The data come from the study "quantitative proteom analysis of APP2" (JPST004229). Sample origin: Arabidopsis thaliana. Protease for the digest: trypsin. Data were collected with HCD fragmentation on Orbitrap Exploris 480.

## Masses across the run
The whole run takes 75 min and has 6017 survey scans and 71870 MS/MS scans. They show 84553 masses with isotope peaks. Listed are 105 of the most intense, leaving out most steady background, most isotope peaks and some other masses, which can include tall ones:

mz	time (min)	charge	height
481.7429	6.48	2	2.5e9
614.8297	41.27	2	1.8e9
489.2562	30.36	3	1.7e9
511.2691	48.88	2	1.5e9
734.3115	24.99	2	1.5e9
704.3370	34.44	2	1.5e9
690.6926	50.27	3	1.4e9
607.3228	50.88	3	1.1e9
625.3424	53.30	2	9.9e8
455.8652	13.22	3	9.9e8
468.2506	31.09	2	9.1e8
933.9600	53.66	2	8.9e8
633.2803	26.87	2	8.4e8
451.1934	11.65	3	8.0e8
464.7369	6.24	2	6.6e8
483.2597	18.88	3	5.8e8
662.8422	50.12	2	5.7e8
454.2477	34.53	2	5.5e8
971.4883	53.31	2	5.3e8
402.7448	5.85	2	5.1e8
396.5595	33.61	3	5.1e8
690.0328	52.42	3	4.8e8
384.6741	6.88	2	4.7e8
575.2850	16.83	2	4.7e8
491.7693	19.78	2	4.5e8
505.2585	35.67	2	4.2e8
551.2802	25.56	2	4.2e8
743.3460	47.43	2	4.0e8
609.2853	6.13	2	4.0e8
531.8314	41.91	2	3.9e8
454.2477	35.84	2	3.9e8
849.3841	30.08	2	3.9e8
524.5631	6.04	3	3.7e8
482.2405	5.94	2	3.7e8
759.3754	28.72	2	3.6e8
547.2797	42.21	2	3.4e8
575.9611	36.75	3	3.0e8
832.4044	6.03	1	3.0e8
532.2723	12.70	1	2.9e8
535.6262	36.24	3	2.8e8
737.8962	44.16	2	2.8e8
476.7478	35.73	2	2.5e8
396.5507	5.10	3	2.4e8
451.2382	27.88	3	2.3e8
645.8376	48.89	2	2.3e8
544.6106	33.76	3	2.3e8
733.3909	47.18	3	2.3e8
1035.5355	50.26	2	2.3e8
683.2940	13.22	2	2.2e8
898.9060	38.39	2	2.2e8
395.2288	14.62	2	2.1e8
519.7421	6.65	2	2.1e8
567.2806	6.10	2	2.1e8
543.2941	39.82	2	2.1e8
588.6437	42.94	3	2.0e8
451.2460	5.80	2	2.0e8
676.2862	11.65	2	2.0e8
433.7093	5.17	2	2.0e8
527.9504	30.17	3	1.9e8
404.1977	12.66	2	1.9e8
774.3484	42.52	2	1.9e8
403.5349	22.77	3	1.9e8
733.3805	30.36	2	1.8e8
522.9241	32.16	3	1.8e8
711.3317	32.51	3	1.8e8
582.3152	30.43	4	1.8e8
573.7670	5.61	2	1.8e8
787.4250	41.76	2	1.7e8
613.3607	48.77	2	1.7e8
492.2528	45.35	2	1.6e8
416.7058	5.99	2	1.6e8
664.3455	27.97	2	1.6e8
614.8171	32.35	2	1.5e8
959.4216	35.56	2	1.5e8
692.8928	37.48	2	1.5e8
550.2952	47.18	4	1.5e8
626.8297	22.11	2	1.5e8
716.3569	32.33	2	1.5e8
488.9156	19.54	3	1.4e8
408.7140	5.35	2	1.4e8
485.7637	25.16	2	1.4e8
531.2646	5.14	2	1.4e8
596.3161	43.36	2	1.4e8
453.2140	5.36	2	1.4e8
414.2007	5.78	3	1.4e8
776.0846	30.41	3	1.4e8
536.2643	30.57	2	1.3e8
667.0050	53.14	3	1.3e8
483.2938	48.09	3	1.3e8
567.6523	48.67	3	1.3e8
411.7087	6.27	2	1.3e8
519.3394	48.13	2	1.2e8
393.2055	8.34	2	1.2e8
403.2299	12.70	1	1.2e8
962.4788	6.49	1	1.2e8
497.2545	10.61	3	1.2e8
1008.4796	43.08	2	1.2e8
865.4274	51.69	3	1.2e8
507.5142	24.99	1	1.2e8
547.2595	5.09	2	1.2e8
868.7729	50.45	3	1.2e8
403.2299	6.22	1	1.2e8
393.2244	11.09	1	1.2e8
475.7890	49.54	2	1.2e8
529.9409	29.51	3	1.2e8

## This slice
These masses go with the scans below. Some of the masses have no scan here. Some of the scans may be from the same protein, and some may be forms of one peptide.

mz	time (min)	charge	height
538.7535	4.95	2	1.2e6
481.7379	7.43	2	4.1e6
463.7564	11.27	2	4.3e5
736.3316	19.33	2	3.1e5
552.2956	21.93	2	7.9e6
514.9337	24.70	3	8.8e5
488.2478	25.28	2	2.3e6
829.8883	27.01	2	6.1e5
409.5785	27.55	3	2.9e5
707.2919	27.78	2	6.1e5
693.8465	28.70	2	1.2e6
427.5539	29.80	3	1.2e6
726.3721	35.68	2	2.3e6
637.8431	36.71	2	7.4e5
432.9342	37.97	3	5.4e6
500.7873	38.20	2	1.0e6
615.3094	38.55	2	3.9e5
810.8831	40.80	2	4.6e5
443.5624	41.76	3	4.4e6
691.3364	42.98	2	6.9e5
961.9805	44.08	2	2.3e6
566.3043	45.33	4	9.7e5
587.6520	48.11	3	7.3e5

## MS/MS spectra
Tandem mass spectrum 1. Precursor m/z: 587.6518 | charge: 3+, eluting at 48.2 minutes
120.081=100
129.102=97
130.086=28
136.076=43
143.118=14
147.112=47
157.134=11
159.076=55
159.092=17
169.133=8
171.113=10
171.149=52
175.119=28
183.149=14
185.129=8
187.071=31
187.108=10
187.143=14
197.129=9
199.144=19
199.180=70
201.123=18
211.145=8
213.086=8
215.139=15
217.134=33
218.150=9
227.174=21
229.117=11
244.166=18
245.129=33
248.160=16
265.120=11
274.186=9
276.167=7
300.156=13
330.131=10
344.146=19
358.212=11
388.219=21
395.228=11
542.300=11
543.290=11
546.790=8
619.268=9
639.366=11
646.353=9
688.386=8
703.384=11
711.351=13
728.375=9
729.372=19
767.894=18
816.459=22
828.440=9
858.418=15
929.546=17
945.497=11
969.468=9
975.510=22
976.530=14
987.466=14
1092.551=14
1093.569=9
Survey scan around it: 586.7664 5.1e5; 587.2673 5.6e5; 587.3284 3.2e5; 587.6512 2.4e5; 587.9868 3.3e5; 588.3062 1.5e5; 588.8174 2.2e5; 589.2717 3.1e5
Fragment assignments: y1 +K (147.112), y2 +A (218.150), y6 (688.386), y9 +FEQ (1092.551), y9++ (546.790), y12++ +DDV (711.351), y13++ +L (767.894), b2 +LL (227.174), b7 (816.459), b8 +E (945.497), y1-H2O (129.102), y1-NH3 (130.086), y2-NH3 (201.123), y5-H2O (542.300), a2 (199.180), int. DIA (300.156), int. DDV (330.131), int. LDD (344.146), F immonium (120.081)
Call: LLLDDVFEQKNDIAK
Probability: 0.99
Source protein: Hypersensitive-induced response protein 1 (HIR1, Q9FM19)

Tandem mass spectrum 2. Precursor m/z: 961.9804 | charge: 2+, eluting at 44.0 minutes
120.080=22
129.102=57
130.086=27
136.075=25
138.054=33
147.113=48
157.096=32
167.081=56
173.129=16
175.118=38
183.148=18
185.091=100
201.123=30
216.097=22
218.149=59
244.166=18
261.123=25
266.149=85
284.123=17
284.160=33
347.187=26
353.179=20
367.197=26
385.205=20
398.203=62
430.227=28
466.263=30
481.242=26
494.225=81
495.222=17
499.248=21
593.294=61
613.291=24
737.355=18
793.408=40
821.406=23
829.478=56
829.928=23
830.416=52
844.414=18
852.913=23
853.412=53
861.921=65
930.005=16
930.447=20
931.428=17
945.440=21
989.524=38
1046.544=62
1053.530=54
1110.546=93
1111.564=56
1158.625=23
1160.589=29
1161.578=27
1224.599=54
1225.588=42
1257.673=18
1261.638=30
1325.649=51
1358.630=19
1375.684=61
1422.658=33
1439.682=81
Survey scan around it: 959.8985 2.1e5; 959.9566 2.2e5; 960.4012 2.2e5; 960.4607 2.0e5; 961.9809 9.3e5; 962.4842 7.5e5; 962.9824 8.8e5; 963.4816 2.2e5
Fragment assignments: y1 +K (147.113), y2 +A (218.149), y3 +E (347.187), y4 +M(+15.99) (494.225), y5 +V (593.294), y7 +SL (793.408), y9 +PY (1053.530), y10 +G (1110.546), y11 +N (1224.599), y12 +T (1325.649), y13 +N (1439.682), y16++ +PSV (861.921), b2 +LS (201.123), b4 +PS (385.205), y1-H2O (129.102), y1-NH3 (130.086), y4-CH4SO (430.227), y9-CH4SO (989.524), y10-CH4SO (1046.544), y11-CH4SO (1160.589), y12-CH4SO (1261.638), y13-CH4SO (1375.684), y13-NH3 (1422.658), y16-H2O++ (852.913), b4-H2O (367.197), b5-H2O (466.263), b9-NH3 (853.412), a2 (173.129), int. SP-CO (157.096), int. SP-H2O (167.081), int. SP (185.091), int. NT (216.097), int. PY (261.123), int. PSV-H2O (266.149), int. PSV (284.160), int. PSVN (398.203), int. PSVNT (499.248), int. PSVNTN (613.291), Y immonium (136.075)
Call: LSPSVNTNGPYSLVM(+15.99)EAK
Probability: 0.99
Source protein: EP1-like glycoprotein 3 (At1g78850, Q9ZVA4)

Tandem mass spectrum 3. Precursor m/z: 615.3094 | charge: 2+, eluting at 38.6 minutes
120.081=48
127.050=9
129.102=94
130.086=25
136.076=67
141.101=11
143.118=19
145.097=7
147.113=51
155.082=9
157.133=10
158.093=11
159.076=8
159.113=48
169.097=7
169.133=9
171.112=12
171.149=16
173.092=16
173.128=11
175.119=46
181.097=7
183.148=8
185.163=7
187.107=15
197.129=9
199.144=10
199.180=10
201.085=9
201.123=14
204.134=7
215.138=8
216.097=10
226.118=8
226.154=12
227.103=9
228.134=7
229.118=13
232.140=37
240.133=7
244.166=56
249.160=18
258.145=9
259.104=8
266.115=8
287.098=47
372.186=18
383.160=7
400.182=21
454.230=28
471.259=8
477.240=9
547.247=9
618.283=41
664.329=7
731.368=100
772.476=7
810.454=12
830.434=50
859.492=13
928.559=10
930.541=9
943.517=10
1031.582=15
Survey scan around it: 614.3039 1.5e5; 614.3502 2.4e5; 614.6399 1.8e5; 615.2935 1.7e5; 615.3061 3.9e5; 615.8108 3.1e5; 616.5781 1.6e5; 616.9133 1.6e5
Fragment assignments: y1 +R (175.119), y2 +G (232.140), y5 +EAD (547.247), y6 +A (618.283), y7 +L (731.368), y8 +V (830.434), y9 +L (943.517), b3 +DGN (287.098), b4 +L (400.182), y1-NH3 (158.093), a3 (259.104), a4 (372.186)
Call: DGNLVLAEADGR
Probability: 0.99
Source protein: EP1-like glycoprotein 3 (At1g78850, Q9ZVA4) (or a close relative)

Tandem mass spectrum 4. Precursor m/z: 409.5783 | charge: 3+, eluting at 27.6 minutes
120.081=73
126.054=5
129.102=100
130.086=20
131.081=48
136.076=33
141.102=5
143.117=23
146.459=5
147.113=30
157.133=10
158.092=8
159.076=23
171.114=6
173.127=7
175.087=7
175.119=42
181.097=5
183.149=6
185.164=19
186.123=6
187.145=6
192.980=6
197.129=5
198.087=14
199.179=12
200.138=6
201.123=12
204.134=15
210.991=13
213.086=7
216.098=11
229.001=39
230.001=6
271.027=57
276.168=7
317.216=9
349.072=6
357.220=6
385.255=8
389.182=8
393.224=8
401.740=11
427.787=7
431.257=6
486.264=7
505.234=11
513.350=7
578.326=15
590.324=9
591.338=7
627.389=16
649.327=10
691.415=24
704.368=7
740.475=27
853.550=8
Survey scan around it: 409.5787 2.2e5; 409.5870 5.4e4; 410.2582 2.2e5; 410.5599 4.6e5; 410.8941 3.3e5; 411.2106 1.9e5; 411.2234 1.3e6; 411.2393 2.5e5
Fragment assignments: y1 +R (175.119), y3 +PL (385.255), y4 +K (513.350), y5 +N (627.389), y6 +L (740.475), y7 +L (853.550), b2 +SA (159.076), b3 +G (216.098), y1-NH3 (158.092), b3-H2O (198.087), a2 (131.081)
Call: SAGSALLNKPLR
Probability: 0.99
Source protein: tRNA-dihydrouridine(47) synthase [NAD(P)(+)]-like (At4g38890, Q9T0J6)
Probably co-isolated: KLFNLGK/2 at m/z 410.26, with y1 (147.113), y2 (204.134), y3 (317.216), y4 (431.257), y5 (578.326), y6 (691.415)

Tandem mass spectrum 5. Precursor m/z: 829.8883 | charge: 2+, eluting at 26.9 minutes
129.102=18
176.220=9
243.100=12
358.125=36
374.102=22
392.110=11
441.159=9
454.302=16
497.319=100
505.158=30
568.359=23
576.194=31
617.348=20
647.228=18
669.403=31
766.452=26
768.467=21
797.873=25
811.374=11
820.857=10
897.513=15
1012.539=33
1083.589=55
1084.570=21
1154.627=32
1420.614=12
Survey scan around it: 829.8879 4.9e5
Fragment assignments: y4 (497.319), y5 +A (568.359), y6 +T (669.403), y7 +V (768.467), y8 +E (897.513), y9 +D (1012.539), y10 +A (1083.589), y11 +A (1154.627), b2 +(+42.01)-AE (243.100), b3 +D (358.125), b4 +M(+15.99) (505.158), b5 +A (576.194), b6 +A (647.228), y1-H2O (129.102), b4-CH4SO (441.159), int. EDM(+15.99)-H2O (374.102), int. EDM(+15.99) (392.110)
Call: (+42.01)-AEDM(+15.99)AADEVTAPPRK
Probability: 0.99
Source protein: Ultraviolet-B receptor UVR8 (UVR8, Q9FN03)

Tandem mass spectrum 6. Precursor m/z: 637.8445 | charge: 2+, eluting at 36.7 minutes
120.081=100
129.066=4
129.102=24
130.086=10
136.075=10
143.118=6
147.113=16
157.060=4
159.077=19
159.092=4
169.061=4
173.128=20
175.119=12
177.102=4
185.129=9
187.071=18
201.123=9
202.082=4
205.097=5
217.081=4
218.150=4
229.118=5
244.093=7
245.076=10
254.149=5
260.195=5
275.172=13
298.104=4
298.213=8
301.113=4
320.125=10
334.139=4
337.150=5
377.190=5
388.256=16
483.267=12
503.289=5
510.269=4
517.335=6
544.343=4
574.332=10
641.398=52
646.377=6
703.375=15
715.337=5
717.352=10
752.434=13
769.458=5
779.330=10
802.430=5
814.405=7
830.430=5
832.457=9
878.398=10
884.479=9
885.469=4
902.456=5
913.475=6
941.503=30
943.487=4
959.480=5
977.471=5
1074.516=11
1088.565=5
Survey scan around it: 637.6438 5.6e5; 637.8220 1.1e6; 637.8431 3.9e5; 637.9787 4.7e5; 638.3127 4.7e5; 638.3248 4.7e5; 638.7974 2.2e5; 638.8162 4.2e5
Fragment assignments: y1 +R (175.119), y7 (779.330), y8 +V (878.398), y9 +V (977.471), b2 +LA (185.129), b3 +I (298.213), y7-CH4SO (715.337), y8-CH4SO (814.405), y9-CH4SO (913.475)
Call: LAIVVSSPDM(+15.99)AR
Probability: 0.90
Source protein: Cytochrome P450, family 706, subfamily A, polypeptide 1 (CYP706A1, F4JLY4)
Probably co-isolated: DAFGDQPGVLGAK/2 at m/z 637.82, with y1 (147.113), b2 (187.071), y2 (218.150), y3 (275.172), b3 (334.139), y4 (388.256), y6 (544.343), y7 (641.398), y8 (769.458), y9 (884.479), y10 (941.503)

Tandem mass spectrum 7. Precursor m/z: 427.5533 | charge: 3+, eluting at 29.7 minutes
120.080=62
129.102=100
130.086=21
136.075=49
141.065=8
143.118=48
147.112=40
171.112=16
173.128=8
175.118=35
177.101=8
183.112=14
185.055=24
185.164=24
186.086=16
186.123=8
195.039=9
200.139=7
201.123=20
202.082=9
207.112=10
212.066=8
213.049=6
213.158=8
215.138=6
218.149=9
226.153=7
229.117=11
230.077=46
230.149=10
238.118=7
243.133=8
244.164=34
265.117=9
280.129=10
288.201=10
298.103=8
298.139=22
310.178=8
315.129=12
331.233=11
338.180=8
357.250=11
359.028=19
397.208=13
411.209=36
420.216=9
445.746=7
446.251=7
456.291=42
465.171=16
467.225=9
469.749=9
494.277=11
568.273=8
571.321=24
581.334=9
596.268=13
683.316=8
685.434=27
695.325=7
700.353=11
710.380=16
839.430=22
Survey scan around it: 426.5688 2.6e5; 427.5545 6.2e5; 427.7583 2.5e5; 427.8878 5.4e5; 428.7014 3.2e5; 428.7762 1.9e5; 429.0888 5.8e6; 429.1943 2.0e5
Fragment assignments: y1 +K (147.112), y2 +P (244.164), y3 +L (357.250), y5 +SH (581.334), y6 +E (710.380), y7 +E (839.430), y7++ (420.216), y8++ +V (469.749), b2 +DN (230.077), y1-H2O (129.102), y1-NH3 (130.086), y2-H2O (226.153), y7-H2O++ (411.209), b2-H2O (212.066), b2-NH3 (213.049), a2 (202.082), int. SHL (338.180), int. ESHL (467.225)
Call: DNIVEESHLPK
Probability: 0.99
Source protein: Cytochrome P450, family 706, subfamily A, polypeptide 1 (CYP706A1, F4JLY4)

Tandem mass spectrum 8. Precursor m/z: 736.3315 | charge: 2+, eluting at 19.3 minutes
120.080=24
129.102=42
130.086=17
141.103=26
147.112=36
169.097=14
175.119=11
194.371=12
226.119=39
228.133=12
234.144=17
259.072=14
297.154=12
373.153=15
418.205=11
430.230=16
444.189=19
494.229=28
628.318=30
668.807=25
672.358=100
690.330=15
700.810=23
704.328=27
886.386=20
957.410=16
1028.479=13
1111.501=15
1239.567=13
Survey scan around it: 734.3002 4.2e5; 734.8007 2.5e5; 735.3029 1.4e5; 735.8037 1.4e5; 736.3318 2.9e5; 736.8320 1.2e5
Fragment assignments: y1 +K (147.112), y2 +S (234.144), y7 (886.386), y9 +AA (1028.479), y12++ +PQM(+15.99) (700.810), b2 +AP (169.097), b3 +Q (297.154), b4 +M(+15.99) (444.189), y1-H2O (129.102), y1-NH3 (130.086), y10-CH4SO (1111.501), y11-CH4SO (1239.567), y12-CH4SO++ (668.807), a2 (141.103), precursor-CH4SO++ (704.328), int. PQM(+15.99) (373.153), F immonium (120.080)
Call: APQM(+15.99)AATM(+15.99)QEFSK
Probability: 0.99
Source protein: Vacuolar protein sorting-associated protein 24 homolog 1 (VPS24-1, Q9FFB3)

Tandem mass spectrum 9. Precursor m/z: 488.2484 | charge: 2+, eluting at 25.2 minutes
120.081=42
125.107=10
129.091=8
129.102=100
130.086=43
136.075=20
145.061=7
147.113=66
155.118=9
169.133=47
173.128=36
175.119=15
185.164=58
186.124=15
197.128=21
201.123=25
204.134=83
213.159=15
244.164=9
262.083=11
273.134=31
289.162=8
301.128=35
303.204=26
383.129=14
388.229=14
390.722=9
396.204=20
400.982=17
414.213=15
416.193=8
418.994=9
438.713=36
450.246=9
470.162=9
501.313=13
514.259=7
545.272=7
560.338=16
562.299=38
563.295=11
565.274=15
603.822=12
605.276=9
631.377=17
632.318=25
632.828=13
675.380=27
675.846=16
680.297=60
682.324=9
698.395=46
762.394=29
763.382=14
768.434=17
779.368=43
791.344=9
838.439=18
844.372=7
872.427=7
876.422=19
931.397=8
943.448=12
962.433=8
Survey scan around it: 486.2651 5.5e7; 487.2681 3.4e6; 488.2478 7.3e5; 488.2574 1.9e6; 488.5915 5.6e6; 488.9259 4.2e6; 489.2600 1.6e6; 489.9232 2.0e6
Fragment assignments: y1 +R (175.119), y3 +QF (450.246), y4 +D (565.274), y5 +D (680.297), y6 +V (779.368), y7 +P (876.422), y7++ (438.713), b2 +VP (197.128), a2 (169.133), F immonium (120.081)
Call: VPVDDQFR
Probability: 0.99
Source protein: EP1-like glycoprotein 3 (At1g78850, Q9ZVA4) (or a close relative)

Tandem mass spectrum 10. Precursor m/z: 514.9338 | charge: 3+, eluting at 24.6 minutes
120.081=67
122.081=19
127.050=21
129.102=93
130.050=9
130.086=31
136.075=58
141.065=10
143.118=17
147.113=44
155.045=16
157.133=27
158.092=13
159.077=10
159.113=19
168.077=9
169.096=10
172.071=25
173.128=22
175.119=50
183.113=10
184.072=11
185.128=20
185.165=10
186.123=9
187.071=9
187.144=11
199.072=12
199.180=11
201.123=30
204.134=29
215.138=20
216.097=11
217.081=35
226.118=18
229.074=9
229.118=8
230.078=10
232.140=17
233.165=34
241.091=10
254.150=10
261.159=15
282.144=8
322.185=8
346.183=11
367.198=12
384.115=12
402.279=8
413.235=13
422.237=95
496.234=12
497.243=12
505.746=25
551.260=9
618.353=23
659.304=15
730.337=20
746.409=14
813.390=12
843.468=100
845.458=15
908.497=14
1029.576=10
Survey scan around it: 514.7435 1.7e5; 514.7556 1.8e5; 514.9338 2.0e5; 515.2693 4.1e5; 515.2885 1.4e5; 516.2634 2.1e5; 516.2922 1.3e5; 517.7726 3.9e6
Fragment assignments: y1 +R (175.119), y3 +VK (402.279), y5 +TD (618.353), y6 +Q (746.409), y7 +P (843.468), y7++ (422.237), y9 +SV (1029.576), b2 +GN (172.071), y1-NH3 (158.092), y7-H2O++ (413.235), b2-NH3 (155.045), b5-NH3 (384.115), int. GGD (230.078)
Call: GNGGDISVPQTDVKR
Probability: 0.99
Source protein: Ultraviolet-B receptor UVR8 (UVR8, Q9FN03)

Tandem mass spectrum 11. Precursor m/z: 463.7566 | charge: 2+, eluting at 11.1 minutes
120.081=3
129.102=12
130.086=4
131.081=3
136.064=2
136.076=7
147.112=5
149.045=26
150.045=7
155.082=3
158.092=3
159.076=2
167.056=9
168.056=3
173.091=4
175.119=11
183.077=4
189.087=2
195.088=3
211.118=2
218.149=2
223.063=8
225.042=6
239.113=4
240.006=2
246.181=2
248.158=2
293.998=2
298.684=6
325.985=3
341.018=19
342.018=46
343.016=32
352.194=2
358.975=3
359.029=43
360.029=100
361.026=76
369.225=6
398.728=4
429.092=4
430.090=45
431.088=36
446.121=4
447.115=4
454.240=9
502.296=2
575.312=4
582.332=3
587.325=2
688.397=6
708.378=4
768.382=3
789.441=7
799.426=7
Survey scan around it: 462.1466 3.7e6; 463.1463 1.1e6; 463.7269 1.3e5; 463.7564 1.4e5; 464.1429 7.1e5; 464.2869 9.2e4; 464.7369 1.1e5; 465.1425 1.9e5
Fragment assignments: y1 +R (175.119), y5 (575.312), y6 +L (688.397), y7 +T (789.441), b2 +HT (239.113), b3 +L (352.194), y1-NH3 (158.092), a2 (211.118)
Call: HTLAVTER
Probability: 0.90
Source protein: Ultraviolet-B receptor UVR8 (UVR8, Q9FN03)

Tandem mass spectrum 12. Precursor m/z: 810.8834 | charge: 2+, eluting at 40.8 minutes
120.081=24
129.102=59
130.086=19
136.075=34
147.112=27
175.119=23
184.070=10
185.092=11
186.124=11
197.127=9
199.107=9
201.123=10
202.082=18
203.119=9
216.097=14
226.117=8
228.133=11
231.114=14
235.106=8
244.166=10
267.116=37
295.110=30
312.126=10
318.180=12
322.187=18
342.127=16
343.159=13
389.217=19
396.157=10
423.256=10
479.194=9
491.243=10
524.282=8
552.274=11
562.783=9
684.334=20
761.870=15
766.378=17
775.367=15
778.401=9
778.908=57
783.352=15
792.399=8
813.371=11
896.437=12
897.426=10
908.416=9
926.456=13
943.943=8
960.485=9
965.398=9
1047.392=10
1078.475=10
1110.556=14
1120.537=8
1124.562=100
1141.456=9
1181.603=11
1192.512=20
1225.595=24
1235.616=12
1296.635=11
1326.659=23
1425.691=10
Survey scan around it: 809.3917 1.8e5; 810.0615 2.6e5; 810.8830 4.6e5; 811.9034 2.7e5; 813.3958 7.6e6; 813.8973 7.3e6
Fragment assignments: y1 +R (175.119), y6 (684.334), y7 +E (813.371), y8 +L (926.456), y10 +PT (1124.562), y10++ (562.783), y11 +T (1225.595), y12 +T (1326.659), b2 +M(+15.99)F (295.110), b3 +T (396.157), b2-CH4SO (231.114), b4-H2O (479.194), a2 (267.116), F immonium (120.081), Y immonium (136.075)
Call: M(+15.99)FTTPTLEASYSTR
Probability: 0.99
Source protein: Cytochrome P450, family 706, subfamily A, polypeptide 1 (CYP706A1, F4JLY4)

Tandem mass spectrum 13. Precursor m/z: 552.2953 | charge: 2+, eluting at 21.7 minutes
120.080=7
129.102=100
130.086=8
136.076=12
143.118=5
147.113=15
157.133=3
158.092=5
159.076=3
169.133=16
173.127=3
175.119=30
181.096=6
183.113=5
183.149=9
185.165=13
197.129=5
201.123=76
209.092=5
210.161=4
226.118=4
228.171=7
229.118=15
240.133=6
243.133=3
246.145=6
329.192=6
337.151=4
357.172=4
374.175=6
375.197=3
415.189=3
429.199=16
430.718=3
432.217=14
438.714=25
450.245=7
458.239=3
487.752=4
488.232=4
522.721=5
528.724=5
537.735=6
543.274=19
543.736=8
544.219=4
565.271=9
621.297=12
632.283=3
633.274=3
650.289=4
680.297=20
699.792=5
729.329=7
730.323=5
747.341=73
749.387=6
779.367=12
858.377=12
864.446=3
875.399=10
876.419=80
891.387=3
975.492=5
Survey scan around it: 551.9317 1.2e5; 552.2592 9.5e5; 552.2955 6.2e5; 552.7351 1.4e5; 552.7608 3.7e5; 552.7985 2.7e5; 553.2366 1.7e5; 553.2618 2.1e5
Relative to scan 9, the neutral mass is about 128.09 Da heavier. Shared peaks include scan 9's y1, y3, y4, y5, y6, y7 and y7++.
Fragment assignments: y1 +R (175.119), y3 +QF (450.245), y4 +D (565.271), y5 +D (680.297), y6 +V (779.367), y7 +P (876.419), y7++ (438.714), y8 +V (975.492), b2 +KV (228.171), y1-NH3 (158.092), b2-H2O (210.161), F immonium (120.080)
Call: KVPVDDQFR
Probability: 0.99
Source protein: EP1-like glycoprotein 3 (At1g78850, Q9ZVA4) (or a close relative)

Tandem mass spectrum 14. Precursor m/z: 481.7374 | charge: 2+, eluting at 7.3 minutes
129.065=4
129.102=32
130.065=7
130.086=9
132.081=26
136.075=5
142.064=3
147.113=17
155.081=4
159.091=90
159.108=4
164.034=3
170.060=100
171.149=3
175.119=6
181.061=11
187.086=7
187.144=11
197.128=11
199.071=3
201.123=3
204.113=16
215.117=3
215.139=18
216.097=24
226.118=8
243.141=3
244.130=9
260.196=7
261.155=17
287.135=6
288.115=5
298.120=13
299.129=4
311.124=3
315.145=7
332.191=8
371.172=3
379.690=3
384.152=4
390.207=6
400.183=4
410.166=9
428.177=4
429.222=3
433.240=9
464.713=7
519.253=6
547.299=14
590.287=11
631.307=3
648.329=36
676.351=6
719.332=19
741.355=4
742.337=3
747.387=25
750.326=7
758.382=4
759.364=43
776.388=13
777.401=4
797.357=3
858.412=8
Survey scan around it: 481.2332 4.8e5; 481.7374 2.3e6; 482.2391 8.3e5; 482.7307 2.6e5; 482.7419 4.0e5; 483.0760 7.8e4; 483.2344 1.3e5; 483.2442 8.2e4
Fragment assignments: y1 +K (147.113), y2 +N (261.155), y3 +A (332.191), y4 +T (433.240), y6 +TN (648.329), y7 +Q (776.388), b2 +WQ (315.145), y1-H2O (129.102), y1-NH3 (130.086), y2-NH3 (244.130), y6-NH3 (631.307), y7-H2O (758.382), y7-NH3 (759.364), y7-H2O++ (379.690), b2-NH3 (298.120), int. NTA (287.135), W immonium (159.091)
Call: WQTNTANK
Probability: 0.99
Source protein: EP1-like glycoprotein 3 (At1g78850, Q9ZVA4) (or a close relative)

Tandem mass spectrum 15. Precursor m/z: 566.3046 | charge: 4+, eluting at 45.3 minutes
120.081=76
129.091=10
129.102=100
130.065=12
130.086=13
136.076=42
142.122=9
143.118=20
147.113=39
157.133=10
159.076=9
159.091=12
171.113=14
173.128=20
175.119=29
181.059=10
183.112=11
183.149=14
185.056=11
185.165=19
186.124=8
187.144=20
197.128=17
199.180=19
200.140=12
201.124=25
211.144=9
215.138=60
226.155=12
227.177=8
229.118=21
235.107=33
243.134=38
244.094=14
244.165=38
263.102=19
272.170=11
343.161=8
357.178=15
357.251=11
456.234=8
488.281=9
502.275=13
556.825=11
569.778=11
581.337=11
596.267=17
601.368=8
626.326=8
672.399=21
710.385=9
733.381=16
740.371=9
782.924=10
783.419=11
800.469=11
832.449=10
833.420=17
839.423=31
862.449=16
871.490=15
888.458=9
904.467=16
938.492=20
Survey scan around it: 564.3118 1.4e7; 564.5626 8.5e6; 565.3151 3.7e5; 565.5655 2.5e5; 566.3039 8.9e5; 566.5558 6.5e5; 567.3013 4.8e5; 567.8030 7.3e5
Relative to scan 7, the neutral mass is about 981.55 Da heavier. Shared peaks include that scan's y1, y2, y3, y5, y6 and y7.
Fragment assignments: y1 +K (147.113), y2 +P (244.165), y3 +L (357.251), y5 +SH (581.337), y6 +E (710.385), y7 +E (839.423), y8 +V (938.492), y13++ (733.381), y14++ +V (782.924), y15++ +V (832.449), b2 +LE (243.134), y1-H2O (129.102), y1-NH3 (130.086), y2-H2O (226.155), a2 (215.138), int. DQV (343.161), int. LDQ (357.178), y14++ 13C (783.419)
Call: LELDQVVGKDNIVEESHLPK
Probability: 0.99
Source protein: Cytochrome P450, family 706, subfamily A, polypeptide 1 (CYP706A1, F4JLY4)

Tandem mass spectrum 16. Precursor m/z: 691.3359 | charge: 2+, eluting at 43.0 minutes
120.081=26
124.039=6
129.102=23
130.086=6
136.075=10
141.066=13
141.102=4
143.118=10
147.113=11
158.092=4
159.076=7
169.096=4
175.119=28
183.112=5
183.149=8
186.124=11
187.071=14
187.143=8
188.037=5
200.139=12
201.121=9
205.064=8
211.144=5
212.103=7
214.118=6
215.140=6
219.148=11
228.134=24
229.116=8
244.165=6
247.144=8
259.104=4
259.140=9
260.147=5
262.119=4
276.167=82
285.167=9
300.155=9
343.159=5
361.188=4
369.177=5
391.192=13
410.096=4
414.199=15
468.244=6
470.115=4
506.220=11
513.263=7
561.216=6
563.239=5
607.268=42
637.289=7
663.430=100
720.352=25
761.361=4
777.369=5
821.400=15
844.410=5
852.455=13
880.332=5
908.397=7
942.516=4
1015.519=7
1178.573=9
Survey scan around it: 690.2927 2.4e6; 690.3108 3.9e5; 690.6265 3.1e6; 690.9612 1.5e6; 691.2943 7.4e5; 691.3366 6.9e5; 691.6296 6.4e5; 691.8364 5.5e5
Fragment assignments: y1 +K (147.113), y6 (761.361), y7 +M(+15.99) (908.397), b2 +VF (247.144), b3 +N (361.188), y1-H2O (129.102), y1-NH3 (130.086), a2 (219.148), F immonium (120.081)
Call: VFNIM(+15.99)EELNEK
Probability: 0.90
Source protein: Histidine--tRNA ligase, cytoplasmic (At3g02760, F4IYF8)

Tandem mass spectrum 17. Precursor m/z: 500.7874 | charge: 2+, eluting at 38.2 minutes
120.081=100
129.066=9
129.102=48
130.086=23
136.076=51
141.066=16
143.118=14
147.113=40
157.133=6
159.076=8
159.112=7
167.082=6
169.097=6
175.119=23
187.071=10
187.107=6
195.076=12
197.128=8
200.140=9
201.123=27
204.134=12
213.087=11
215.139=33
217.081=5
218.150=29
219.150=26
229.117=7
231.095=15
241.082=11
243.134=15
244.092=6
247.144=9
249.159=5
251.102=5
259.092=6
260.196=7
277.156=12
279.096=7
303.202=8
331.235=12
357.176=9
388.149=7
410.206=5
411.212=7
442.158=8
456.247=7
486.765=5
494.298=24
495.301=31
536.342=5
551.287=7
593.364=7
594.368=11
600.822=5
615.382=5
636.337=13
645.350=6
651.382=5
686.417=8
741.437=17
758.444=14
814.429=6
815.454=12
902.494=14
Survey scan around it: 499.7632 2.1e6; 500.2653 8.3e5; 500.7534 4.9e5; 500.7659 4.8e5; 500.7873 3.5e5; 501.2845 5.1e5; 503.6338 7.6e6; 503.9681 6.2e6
Fragment assignments: y1 +K (147.113), y2 +G (204.134), y3 +V (303.202), y6 +DQV (645.350), y7 +L (758.444), b2 +LE (243.134), y1-H2O (129.102), y1-NH3 (130.086), y2-NH3 (187.107), a2 (215.139)
Call: LELDQVVGK
Probability: 0.99
Source protein: Cytochrome P450, family 706, subfamily A, polypeptide 1 (CYP706A1, F4JLY4)

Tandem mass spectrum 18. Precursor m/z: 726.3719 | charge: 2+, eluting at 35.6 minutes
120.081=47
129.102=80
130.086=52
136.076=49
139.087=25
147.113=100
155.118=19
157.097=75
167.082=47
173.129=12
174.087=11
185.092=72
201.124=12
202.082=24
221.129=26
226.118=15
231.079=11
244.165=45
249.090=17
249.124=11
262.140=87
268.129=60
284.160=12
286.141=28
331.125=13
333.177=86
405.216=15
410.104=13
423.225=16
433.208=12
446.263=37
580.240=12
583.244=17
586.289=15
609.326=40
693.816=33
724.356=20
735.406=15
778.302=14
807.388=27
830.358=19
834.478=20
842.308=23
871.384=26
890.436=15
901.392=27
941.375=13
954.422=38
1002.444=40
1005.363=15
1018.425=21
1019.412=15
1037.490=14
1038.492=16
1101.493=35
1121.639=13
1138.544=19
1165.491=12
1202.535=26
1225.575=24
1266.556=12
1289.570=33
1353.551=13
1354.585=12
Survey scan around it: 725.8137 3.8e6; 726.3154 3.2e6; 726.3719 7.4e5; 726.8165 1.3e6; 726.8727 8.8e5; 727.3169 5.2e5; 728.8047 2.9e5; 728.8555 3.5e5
Fragment assignments: y1 +K (147.113), y2 +P (244.165), y7 (735.406), y8 +V (834.478), b2 +NS (202.082), b3 +E (331.125), y1-H2O (129.102), y1-NH3 (130.086), a2 (174.087), Y immonium (136.076)
Call: NSETSVVAGYTVPK
Probability: 0.90
Source protein: Cytochrome P450, family 706, subfamily A, polypeptide 1 (CYP706A1, F4JLY4)

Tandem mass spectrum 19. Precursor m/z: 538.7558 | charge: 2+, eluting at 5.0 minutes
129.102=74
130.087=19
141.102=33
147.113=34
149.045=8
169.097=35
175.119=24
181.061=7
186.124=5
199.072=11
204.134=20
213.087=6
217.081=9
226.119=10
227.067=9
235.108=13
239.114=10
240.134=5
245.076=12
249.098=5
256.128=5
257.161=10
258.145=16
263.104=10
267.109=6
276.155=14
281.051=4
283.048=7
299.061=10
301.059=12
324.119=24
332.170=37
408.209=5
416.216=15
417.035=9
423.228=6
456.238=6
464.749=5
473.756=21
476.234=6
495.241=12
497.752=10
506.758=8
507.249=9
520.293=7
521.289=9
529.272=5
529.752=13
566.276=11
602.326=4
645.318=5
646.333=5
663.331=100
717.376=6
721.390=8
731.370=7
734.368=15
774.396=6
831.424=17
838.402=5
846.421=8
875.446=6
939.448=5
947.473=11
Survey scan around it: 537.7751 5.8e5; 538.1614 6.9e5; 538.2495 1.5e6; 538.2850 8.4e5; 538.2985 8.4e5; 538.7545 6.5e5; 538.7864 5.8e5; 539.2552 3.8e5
Fragment assignments: y1 +K (147.113), y2 +G (204.134), y5 +TSD (507.249), y8 +M(+15.99)AL (838.402), y9 +T (939.448), b2 +HT (239.114), y1-H2O (129.102), y1-NH3 (130.087), y2-H2O (186.124), y8-CH4SO (774.396), y9-CH4SO (875.446), precursor-CH4SO++ (506.758), precursor-H2O++ (529.752)
Call: HTM(+15.99)ALTSDGK
Probability: 0.90
Source protein: Ultraviolet-B receptor UVR8 (UVR8, Q9FN03)

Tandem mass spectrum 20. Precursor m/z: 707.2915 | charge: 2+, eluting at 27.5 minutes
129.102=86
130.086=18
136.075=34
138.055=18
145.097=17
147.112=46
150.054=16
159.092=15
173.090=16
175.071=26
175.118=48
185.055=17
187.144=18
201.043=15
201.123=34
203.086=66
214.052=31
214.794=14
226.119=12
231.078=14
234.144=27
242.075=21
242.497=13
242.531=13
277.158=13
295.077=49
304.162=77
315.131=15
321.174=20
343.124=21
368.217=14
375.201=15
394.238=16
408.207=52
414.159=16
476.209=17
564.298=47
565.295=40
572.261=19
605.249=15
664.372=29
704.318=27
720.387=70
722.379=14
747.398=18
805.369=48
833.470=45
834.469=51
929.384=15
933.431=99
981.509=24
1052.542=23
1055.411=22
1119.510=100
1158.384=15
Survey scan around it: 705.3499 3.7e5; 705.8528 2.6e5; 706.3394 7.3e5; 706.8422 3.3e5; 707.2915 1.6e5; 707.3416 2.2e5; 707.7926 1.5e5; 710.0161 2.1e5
Fragment assignments: y1 +R (175.118), y2 +E (304.162), y4 +GD (476.209), y5 +E (605.249), y6 +V (704.318), y7 +T (805.369), y9 +GA (933.431), y10 +W (1119.510), b2 +M(+15.99)M(+15.99) (295.077), b2-CH4SO (231.078), W immonium (159.092)
Call: M(+15.99)M(+15.99)WGATVEGDER
Probability: 0.99
Source protein: Cytochrome P450, family 706, subfamily A, polypeptide 1 (CYP706A1, F4JLY4)
Probably co-isolated: DSGTAM(+15.99)LGVGVSSSK/2 at m/z 706.34, with y1 (147.112), y2 (234.144), y3 (321.174), y4 (408.207), y6 (564.298), y8 (720.387), y9 (833.470)

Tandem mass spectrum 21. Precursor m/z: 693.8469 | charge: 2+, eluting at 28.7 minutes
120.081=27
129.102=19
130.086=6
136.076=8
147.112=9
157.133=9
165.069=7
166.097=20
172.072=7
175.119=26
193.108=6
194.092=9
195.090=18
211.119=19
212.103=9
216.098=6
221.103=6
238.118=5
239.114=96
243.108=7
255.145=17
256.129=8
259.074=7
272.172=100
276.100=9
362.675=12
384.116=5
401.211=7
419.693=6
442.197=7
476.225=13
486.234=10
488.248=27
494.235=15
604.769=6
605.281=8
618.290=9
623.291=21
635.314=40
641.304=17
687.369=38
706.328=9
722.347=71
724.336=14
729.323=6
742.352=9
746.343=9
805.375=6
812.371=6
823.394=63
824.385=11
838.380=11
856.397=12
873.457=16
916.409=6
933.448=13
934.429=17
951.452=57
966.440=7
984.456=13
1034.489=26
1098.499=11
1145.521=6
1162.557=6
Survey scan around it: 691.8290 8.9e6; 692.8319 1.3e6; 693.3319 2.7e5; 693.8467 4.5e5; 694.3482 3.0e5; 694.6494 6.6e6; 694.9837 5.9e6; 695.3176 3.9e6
Against scan 10, the neutral mass is about 156.10 Da lighter. Recurring here: that scan's b2. Shifted by that mass: that scan's y7 to 687.369 (y6 here), y9 to 873.457 (y8 here).
Fragment assignments: y1 +K (147.112), y6 (687.369), y8 +SV (873.457), b2 +GN (172.072), y1-H2O (129.102), y1-NH3 (130.086), b5-NH3 (384.116)
Call: GNGGDISVPQTDVK
Probability: 0.90
Source protein: Ultraviolet-B receptor UVR8 (UVR8, Q9FN03)
Probably co-isolated: HTPGTFTNQM(+15.99)QTSFSEPR/3 at m/z 694.65, with y1 (175.119), b2 (239.114), y2 (272.172), y3 (401.211), y4 (488.248), b5 (494.235), y5 (635.314), b6 (641.304), y6 (722.347), b7 (742.352), y7 (823.394), b8 (856.397), y8 (951.452), b9 (984.456)

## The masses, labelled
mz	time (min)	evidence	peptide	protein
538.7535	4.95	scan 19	HTM(+15.99)ALTSDGK	UVR8
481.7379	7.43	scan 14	WQTNTANK	At1g78850 (or a close relative)
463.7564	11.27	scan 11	HTLAVTER	UVR8
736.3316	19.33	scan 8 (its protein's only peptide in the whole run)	APQM(+15.99)AATM(+15.99)QEFSK	VPS24-1 (rests on one peptide)
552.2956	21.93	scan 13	KVPVDDQFR	At1g78850 (or a close relative)
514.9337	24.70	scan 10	GNGGDISVPQTDVKR	UVR8
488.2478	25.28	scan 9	VPVDDQFR	At1g78850 (or a close relative)
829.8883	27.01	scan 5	(+42.01)-AEDM(+15.99)AADEVTAPPRK	UVR8
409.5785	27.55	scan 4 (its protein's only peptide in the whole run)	SAGSALLNKPLR	At4g38890 (rests on one peptide)
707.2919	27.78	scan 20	M(+15.99)M(+15.99)WGATVEGDER	CYP706A1
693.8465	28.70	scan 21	GNGGDISVPQTDVK	UVR8
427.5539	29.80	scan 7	DNIVEESHLPK	CYP706A1
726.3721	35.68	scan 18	NSETSVVAGYTVPK	CYP706A1
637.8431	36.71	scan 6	LAIVVSSPDM(+15.99)AR	CYP706A1
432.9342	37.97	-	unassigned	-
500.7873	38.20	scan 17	LELDQVVGK	CYP706A1
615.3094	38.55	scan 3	DGNLVLAEADGR	At1g78850 (or a close relative)
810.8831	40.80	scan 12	M(+15.99)FTTPTLEASYSTR	CYP706A1
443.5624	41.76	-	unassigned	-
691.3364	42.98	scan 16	VFNIM(+15.99)EELNEK	At3g02760
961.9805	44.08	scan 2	LSPSVNTNGPYSLVM(+15.99)EAK	At1g78850
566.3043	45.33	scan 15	LELDQVVGKDNIVEESHLPK	CYP706A1
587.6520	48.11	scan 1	LLLDDVFEQKNDIAK	HIR1

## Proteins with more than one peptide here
- Scans 2, 3, 9, 13 and 14: 5 peptides of EP1-like glycoprotein 3 (At1g78850, Q9ZVA4). These scans cover residues 23-31, 110-121, 124-131 and 183-200 of its 441 residues. 4 of the peptides could also come from a close relative.
- Scans 5, 10, 11, 19 and 21: 5 peptides of Ultraviolet-B receptor UVR8 (UVR8, Q9FN03). These scans cover residues 2-16, 287-296, 339-346 and 423-437 of its 440 residues.
- Scans 6, 7, 12, 15, 17, 18 and 20: 7 peptides of Cytochrome P450, family 706, subfamily A, polypeptide 1 (CYP706A1, F4JLY4). These scans cover residues 128-139, 188-201, 239-250, 383-402 and 428-441 of its 557 residues.